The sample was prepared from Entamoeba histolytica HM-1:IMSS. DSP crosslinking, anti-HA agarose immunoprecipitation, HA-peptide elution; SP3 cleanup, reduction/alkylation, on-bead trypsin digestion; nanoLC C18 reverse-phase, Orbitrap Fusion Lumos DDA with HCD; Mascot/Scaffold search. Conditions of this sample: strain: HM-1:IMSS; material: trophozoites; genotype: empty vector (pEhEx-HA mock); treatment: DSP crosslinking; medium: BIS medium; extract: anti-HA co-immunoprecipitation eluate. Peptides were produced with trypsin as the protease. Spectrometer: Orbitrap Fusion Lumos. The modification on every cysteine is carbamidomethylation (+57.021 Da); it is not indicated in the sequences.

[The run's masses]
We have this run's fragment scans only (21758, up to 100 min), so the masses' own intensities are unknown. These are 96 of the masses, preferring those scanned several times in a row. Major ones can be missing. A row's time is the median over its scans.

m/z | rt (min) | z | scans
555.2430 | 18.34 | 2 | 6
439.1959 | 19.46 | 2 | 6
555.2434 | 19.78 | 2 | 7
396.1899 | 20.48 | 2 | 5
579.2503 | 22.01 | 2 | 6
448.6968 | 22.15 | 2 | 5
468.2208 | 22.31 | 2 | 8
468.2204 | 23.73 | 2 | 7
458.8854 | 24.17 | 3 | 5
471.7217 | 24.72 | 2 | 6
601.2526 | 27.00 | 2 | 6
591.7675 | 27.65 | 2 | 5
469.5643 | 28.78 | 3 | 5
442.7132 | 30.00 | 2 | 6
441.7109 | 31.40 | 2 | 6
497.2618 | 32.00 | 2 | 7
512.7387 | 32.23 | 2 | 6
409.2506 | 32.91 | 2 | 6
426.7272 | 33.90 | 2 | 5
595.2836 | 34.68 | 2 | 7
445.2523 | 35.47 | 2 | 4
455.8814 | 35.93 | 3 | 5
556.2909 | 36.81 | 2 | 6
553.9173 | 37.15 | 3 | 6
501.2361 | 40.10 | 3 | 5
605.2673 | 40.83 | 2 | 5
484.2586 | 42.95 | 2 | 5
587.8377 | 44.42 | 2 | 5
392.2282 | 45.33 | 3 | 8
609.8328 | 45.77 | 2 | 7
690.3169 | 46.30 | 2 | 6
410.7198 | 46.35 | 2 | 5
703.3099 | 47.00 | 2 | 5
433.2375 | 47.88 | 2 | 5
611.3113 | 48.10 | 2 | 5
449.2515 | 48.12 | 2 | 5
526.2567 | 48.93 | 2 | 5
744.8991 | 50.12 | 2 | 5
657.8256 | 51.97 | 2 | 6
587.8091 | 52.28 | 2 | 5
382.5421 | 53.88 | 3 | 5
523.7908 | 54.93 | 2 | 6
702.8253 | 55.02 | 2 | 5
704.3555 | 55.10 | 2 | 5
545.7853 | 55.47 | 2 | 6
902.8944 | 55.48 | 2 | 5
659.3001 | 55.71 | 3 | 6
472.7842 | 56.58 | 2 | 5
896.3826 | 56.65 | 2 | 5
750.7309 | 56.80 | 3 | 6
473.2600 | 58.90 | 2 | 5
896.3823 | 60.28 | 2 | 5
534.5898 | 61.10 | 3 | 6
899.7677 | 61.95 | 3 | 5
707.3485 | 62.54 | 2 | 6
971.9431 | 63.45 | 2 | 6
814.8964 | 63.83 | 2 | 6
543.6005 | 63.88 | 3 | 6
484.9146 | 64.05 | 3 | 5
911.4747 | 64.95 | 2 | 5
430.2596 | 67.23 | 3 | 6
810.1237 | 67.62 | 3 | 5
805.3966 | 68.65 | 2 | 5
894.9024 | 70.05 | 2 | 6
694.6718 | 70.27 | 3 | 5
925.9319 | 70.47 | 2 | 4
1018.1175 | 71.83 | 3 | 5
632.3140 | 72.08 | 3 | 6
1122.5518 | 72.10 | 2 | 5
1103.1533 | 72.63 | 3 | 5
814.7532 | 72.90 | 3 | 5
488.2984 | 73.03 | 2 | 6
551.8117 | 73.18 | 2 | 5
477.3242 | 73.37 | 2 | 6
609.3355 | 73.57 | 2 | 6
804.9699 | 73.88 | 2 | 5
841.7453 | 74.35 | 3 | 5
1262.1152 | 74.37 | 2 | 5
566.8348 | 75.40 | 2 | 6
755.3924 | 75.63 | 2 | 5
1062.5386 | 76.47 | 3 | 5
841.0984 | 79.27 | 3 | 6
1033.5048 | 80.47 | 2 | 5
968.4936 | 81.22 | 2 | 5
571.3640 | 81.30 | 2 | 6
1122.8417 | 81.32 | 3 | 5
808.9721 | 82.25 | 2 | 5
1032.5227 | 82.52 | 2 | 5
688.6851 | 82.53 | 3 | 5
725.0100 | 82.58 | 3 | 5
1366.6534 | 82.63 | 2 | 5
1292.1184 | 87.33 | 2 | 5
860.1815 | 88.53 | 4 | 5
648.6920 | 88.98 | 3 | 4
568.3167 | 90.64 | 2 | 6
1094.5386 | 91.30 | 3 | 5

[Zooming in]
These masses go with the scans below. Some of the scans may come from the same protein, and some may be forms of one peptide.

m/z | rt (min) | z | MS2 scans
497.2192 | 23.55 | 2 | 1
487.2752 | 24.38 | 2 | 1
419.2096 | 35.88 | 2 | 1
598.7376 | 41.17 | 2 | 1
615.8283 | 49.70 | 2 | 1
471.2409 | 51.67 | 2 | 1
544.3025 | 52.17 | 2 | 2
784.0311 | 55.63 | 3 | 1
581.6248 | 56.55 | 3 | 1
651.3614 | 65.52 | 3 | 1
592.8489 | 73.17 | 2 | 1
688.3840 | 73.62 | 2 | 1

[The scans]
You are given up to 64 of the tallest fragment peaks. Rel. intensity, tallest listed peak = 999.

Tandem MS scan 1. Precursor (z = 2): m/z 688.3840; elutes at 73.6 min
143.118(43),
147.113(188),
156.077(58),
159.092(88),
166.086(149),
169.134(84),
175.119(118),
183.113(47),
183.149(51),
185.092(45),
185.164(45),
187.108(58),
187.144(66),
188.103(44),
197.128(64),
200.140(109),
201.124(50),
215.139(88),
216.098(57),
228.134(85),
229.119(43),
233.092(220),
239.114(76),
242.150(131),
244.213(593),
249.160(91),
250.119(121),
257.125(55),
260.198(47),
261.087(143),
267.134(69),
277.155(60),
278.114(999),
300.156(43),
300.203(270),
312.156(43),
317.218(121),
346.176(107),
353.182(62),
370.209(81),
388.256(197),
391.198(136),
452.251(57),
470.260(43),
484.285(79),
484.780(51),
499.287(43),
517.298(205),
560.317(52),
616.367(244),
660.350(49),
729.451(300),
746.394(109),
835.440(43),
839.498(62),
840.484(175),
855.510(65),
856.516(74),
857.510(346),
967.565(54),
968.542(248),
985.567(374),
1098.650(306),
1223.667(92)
Top hit: YNIQQLVEAGIK
ID confidence: near certain, 99%
Peak identities: 147.113: y1; 260.198: y2; 317.218: y3; 388.256: y4; 517.298: y5; 616.367: y6; 729.451: y7; 857.510: y8; 985.567: y9; 1098.650: y10; 278.114: b2; 391.198: b3; 499.287: y5-H2O; 839.498: y8-H2O; 840.484: y8-NH3; 967.565: y9-H2O; 968.542: y9-NH3; 484.285: y9-H2O^2+; 261.087: b2-NH3; 250.119: a2; 200.140: NI-CO internal; 201.124: VE-CO internal; 228.134: NI internal; 229.119: VE internal; 242.150: IQ internal; 257.125: QQ internal; 300.156: VEA internal; 370.209: IQQ internal; 470.260: QLVE internal

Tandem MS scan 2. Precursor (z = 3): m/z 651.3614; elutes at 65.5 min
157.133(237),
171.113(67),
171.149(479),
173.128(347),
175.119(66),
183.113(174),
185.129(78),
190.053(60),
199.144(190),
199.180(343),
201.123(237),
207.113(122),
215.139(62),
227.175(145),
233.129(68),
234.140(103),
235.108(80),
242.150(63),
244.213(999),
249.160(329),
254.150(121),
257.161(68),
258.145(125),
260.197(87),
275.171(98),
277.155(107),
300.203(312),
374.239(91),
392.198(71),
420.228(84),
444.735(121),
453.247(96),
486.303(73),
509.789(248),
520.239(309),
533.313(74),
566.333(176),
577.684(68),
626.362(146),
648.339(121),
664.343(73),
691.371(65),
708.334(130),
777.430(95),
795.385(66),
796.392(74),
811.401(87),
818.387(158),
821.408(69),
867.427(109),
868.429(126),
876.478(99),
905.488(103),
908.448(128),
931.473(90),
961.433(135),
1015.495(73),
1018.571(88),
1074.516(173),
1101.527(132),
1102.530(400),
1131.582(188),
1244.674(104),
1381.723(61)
Top hit: VTAVVTHLSLIDDDVVQK
ID confidence: very likely, 90%
Peak identities: 275.171: y2; 374.239: y3; 818.387: y7; 931.473: y8; 1131.582: y10; 1244.674: y11; 1381.723: y12; 691.371: y12^2+; 876.478: y16^2+; 201.123: b2; 257.161: y2-H2O; 258.145: y2-NH3; 183.113: b2-H2O; 254.150: b3-H2O; 173.128: a2

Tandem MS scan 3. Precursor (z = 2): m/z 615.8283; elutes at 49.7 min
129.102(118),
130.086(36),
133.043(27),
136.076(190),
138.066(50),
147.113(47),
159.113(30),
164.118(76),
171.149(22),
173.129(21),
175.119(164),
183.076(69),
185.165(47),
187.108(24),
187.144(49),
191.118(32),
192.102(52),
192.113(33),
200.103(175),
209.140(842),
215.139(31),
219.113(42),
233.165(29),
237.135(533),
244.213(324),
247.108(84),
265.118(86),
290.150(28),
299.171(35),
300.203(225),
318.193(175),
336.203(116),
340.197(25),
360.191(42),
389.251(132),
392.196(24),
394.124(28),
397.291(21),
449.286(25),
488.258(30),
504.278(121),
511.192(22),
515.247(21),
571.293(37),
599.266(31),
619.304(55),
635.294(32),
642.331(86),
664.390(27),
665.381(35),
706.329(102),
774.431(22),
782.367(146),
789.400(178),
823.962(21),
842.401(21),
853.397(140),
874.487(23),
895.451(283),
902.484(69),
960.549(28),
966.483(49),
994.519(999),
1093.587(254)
Top hit: HVVIYDDLTR
ID confidence: near certain, 99%
Peak identities: 175.119: y1; 389.251: y3; 504.278: y4; 619.304: y5; 782.367: y6; 895.451: y7; 994.519: y8; 1093.587: y9; 237.135: b2; 336.203: b3; 449.286: b4; 842.401: b7; 318.193: b3-H2O; 209.140: a2; 187.144: LT-CO internal; 215.139: LT internal; 394.124: YDD internal; 136.076: immonium Y
Probable co-eluting peptide: YTIFAM(+15.99)NAQR (2+, m/z 615.80): 265.118: b2; 488.258: y4; 635.294: y5; 706.329: y6; 853.397: y7; 966.483: y8

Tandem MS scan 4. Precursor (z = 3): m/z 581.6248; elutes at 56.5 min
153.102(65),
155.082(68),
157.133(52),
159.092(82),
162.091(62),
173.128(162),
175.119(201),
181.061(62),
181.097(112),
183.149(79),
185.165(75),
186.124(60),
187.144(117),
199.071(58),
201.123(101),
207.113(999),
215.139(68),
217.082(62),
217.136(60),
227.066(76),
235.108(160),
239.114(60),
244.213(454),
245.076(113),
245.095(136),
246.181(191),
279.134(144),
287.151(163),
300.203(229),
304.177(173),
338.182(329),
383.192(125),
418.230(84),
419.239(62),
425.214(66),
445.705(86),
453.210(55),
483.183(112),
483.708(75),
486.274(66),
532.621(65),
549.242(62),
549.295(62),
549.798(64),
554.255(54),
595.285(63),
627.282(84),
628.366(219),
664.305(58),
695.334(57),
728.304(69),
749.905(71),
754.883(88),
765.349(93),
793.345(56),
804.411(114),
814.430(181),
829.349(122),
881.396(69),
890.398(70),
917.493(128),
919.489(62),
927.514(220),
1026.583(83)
Top hit: SFEDTHVIGEPIGDVK
ID confidence: very likely, 90%
Peak identities: 246.181: y2; 418.230: y4; 628.366: y6; 814.430: y8; 927.514: y9; 1026.583: y10; 754.883: y14^2+; 235.108: b2; 207.113: a2; 338.182: THV internal; 383.192: PIGD internal; 453.210: DTHV internal; 483.183: EDTH internal

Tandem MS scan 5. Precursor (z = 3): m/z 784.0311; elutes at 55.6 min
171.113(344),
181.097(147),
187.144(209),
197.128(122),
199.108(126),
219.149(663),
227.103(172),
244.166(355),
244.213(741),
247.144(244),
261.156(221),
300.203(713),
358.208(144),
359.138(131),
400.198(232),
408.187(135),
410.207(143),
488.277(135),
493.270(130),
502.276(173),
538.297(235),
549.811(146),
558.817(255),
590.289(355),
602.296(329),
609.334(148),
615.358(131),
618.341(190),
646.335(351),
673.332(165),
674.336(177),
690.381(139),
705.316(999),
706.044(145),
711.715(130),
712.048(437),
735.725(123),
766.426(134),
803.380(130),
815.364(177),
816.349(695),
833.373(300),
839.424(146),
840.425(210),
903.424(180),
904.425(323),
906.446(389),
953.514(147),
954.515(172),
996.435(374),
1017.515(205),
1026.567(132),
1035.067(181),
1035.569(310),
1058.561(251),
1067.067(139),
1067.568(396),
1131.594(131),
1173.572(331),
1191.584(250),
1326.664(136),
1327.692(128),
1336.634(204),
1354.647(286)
Top hit: FVYVHPYPTSYYQNSNQNK as its M+1 isotope
ID confidence: likely, 80%
Other possibilities: none of these, long shot, 20%
Peak identities: 261.156: y2; 590.289: y5; 247.144: b2; 410.207: b3; 646.335: b5; 906.446: b7; 1191.584: b10; 1354.647: b11; 815.364: y7-NH3; 408.187: y7-NH3^2+; 1173.572: b10-H2O; 1336.634: b11-H2O; 219.149: a2; 618.341: a5; 400.198: YVH internal

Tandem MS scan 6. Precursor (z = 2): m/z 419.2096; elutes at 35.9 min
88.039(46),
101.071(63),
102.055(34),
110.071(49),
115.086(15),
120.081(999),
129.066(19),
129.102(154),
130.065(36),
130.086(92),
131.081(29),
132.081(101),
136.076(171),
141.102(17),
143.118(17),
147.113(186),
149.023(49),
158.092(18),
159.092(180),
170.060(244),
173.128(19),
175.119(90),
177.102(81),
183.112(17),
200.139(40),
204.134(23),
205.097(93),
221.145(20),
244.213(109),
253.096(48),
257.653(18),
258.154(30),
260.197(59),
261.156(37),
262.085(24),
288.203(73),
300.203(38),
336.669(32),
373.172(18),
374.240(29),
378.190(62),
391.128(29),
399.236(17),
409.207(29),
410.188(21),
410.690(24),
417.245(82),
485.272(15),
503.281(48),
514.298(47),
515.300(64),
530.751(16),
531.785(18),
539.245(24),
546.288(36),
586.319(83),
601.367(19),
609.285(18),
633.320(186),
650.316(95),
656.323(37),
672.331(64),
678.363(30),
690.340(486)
Top hit: FGSEELR
ID confidence: near certain, 99%
Peak identities: 175.119: y1; 288.203: y2; 417.245: y3; 546.288: y4; 633.320: y5; 690.340: y6; 205.097: b2; 158.092: y1-NH3; 399.236: y3-H2O; 672.331: y6-H2O; 336.669: y6-H2O^2+; 177.102: a2; 102.055: immonium E; 120.081: immonium F

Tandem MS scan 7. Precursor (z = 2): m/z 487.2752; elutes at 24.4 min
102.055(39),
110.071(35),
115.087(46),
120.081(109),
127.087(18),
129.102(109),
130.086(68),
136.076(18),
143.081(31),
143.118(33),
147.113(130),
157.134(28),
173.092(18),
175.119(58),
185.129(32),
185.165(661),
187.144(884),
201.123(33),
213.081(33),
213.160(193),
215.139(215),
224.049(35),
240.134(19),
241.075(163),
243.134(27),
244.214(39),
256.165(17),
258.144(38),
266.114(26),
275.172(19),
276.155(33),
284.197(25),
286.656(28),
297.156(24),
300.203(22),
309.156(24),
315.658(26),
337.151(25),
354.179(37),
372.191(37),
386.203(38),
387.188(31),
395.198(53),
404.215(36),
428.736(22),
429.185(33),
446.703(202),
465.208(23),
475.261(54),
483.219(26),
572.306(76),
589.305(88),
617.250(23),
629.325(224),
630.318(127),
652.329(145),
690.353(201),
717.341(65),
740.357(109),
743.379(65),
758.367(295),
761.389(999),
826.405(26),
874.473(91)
Top hit: VIATNSNVR
ID confidence: near certain, 99%
Peak identities: 175.119: y1; 475.261: y4; 589.305: y5; 690.353: y6; 761.389: y7; 874.473: y8; 213.160: b2; 284.197: b3; 743.379: y7-H2O; 372.191: y7-H2O^2+; 428.736: y8-H2O^2+; 185.165: a2
Probable co-eluting peptide: TLEGPAQEK (2+, m/z 486.75): 147.113: y1; 215.139: b2; 276.155: y2; 404.215: y3; 572.306: y5; 629.325: y6; 758.367: y7

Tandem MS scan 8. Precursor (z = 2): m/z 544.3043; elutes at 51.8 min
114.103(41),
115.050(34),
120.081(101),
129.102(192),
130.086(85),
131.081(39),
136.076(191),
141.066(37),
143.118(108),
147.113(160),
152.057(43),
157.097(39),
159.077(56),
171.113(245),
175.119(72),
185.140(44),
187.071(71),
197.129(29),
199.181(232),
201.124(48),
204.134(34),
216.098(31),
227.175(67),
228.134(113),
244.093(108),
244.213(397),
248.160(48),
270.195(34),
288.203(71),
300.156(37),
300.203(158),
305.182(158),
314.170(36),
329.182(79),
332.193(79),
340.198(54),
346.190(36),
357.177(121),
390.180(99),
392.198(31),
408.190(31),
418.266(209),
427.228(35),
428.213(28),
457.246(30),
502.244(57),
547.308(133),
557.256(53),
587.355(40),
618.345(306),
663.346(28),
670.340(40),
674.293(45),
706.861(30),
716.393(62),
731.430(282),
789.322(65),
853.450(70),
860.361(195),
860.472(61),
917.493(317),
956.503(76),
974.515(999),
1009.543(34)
Top hit: IGGELAELGTK
ID confidence: near certain, 99%
Peak identities: 147.113: y1; 248.160: y2; 305.182: y3; 418.266: y4; 547.308: y5; 618.345: y6; 731.430: y7; 860.472: y8; 917.493: y9; 974.515: y10; 171.113: b2; 228.134: b3; 357.177: b4; 670.340: b7; 129.102: y1-H2O; 130.086: y1-NH3; 956.503: y10-H2O; 143.118: a2; 329.182: a4; 115.050: GG internal; 131.081: GT-CO internal; 141.066: GT-H2O internal; 159.077: GT internal; 187.071: GE internal; 244.093: GGE internal; 300.156: GEL internal; 314.170: ELA internal
Probable co-eluting peptide: IIADGCYFK (2+, m/z 543.77): 227.175: b2; 457.246: y3; 674.293: y5; 789.322: y6; 860.361: y7

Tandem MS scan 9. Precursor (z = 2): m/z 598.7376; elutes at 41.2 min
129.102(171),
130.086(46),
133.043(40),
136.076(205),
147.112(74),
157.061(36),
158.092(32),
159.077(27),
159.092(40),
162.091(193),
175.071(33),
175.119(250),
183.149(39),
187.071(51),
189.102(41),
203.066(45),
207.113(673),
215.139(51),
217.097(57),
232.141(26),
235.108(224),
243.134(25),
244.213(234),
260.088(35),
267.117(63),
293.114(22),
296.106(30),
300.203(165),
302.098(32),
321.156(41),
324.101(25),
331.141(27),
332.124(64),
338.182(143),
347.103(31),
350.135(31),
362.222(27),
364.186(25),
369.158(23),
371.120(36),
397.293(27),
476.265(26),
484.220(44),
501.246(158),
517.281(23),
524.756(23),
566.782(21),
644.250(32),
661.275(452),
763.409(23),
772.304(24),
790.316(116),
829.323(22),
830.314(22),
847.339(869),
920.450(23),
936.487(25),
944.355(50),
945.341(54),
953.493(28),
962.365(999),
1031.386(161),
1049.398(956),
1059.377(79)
Top hit: FSDGECYYR
ID confidence: near certain, 99%
Peak identities: 175.119: y1; 338.182: y2; 501.246: y3; 661.275: y4; 331.141: y4^2+; 790.316: y5; 847.339: y6; 962.365: y7; 1049.398: y8; 235.108: b2; 350.135: b3; 158.092: y1-NH3; 321.156: y2-NH3; 484.220: y3-NH3; 644.250: y4-NH3; 772.304: y5-H2O; 829.323: y6-H2O; 830.314: y6-NH3; 944.355: y7-H2O; 945.341: y7-NH3; 1031.386: y8-H2O; 217.097: b2-H2O; 332.124: b3-H2O; 207.113: a2; 159.077: GE-CO internal; 175.071: SD-CO internal; 187.071: GE internal; 203.066: SD internal; 260.088: SDG internal; 296.106: CY-CO internal; 302.098: DGE internal; 324.101: CY internal; 347.103: GEC internal; 133.043: immonium C(cam); 136.076: immonium Y

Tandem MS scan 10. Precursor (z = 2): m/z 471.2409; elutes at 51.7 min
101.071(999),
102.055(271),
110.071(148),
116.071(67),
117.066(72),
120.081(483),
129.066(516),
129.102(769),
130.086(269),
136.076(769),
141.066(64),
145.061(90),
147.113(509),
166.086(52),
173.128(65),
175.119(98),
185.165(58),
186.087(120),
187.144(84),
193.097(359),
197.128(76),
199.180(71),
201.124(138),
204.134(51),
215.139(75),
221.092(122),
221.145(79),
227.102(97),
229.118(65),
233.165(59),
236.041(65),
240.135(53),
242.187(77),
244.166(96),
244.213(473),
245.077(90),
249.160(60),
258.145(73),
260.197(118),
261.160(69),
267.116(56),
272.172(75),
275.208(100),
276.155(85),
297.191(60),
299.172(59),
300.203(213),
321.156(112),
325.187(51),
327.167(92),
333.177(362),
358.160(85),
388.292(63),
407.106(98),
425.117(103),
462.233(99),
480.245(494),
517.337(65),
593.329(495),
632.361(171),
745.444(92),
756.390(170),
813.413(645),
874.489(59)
Top hit: GAGYLFGEK
ID confidence: near certain, 99%
Peak identities: 147.113: y1; 276.155: y2; 333.177: y3; 480.245: y4; 593.329: y5; 756.390: y6; 813.413: y7; 129.066: b2; 186.087: b3; 462.233: b5; 129.102: y1-H2O; 130.086: y1-NH3; 258.145: y2-H2O; 101.071: a2; 193.097: GY-CO internal; 221.092: GY internal; 233.165: LF-CO internal; 261.160: LF internal; 102.055: immonium E; 120.081: immonium F; 136.076: immonium Y

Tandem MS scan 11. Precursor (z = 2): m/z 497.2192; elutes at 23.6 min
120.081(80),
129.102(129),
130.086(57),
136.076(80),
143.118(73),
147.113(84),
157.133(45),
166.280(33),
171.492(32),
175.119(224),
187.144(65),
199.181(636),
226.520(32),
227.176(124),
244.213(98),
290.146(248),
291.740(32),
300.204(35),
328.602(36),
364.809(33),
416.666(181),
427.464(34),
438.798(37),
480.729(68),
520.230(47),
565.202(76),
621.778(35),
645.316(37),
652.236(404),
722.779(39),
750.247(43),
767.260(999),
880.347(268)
Top hit: IIDSCDDR
ID confidence: near certain, 99%
Peak identities: 175.119: y1; 290.146: y2; 565.202: y4; 652.236: y5; 767.260: y6; 880.347: y7; 227.176: b2; 199.181: a2

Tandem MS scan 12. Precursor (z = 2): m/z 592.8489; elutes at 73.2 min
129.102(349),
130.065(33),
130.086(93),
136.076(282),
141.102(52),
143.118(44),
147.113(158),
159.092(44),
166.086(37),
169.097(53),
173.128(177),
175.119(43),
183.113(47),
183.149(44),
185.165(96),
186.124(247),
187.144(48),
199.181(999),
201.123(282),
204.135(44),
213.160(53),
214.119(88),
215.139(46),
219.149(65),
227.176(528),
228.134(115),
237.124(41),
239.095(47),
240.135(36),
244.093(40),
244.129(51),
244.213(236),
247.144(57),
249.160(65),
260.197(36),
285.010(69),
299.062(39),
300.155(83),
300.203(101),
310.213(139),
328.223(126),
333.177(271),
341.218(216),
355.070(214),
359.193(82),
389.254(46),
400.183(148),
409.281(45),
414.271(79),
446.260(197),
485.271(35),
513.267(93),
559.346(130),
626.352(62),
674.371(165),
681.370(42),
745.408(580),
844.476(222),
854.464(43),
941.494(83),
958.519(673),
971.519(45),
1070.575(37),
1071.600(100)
Top hit: LLNVADIIGEK
ID confidence: near certain, 99%
Peak identities: 147.113: y1; 333.177: y3; 446.260: y4; 559.346: y5; 674.371: y6; 745.408: y7; 844.476: y8; 958.519: y9; 1071.600: y10; 227.176: b2; 341.218: b3; 626.352: b6; 129.102: y1-H2O; 130.086: y1-NH3; 941.494: y9-NH3; 199.181: a2; 186.124: NV-CO internal; 214.119: NV internal; 228.134: LN internal; 300.155: ADI internal; 400.183: NVAD internal

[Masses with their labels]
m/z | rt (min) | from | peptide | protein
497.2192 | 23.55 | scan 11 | IIDSCDDR | Tyrosine kinase, putative (C4LVR6)
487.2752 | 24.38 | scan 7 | VIATNSNVR | ribose-phosphate diphosphokinase (C4LXZ5)
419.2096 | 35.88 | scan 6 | FGSEELR | Tyrosine kinase, putative (C4LVR6)
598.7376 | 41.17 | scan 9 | FSDGECYYR | ribose-phosphate diphosphokinase (C4LXZ5)
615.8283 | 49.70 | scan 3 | HVVIYDDLTR | ribose-phosphate diphosphokinase (C4LXZ5)
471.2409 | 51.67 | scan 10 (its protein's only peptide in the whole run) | GAGYLFGEK | Serine/threonine-protein phosphatase (C4LSJ0) (rests on one peptide)
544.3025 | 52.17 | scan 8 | IGGELAELGTK | ribose-phosphate diphosphokinase (C4LXZ5)
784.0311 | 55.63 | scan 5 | FVYVHPYPTSYYQNSNQNK as its M+1 isotope (uncertain) | Gal/GalNAc lectin light subunit (C4LT47), if the peptide is right
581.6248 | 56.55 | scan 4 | SFEDTHVIGEPIGDVK | ribose-phosphate diphosphokinase (C4LXZ5)
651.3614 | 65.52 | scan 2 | VTAVVTHLSLIDDDVVQK | ribose-phosphate diphosphokinase (C4LXZ5)
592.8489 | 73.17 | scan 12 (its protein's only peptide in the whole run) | LLNVADIIGEK | Uncharacterized protein (C4LSI9) (rests on one peptide)
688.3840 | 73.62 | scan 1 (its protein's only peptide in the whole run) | YNIQQLVEAGIK | Mob1/phocein family protein (C4LZZ1) (rests on one peptide)

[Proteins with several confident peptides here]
- Scans 2, 3, 4, 7, 8 and 9: 6 peptides of ribose-phosphate diphosphokinase (EHI_035650, C4LXZ5). These scans cover residues 47-55, 87-97, 217-232, 235-244, 264-281 and 290-298 of its 332 residues.
- Scans 6 and 11: 2 peptides of Tyrosine kinase, putative (EHI_186990, C4LVR6). These scans cover residues 369-376 and 460-466 of its 892 residues.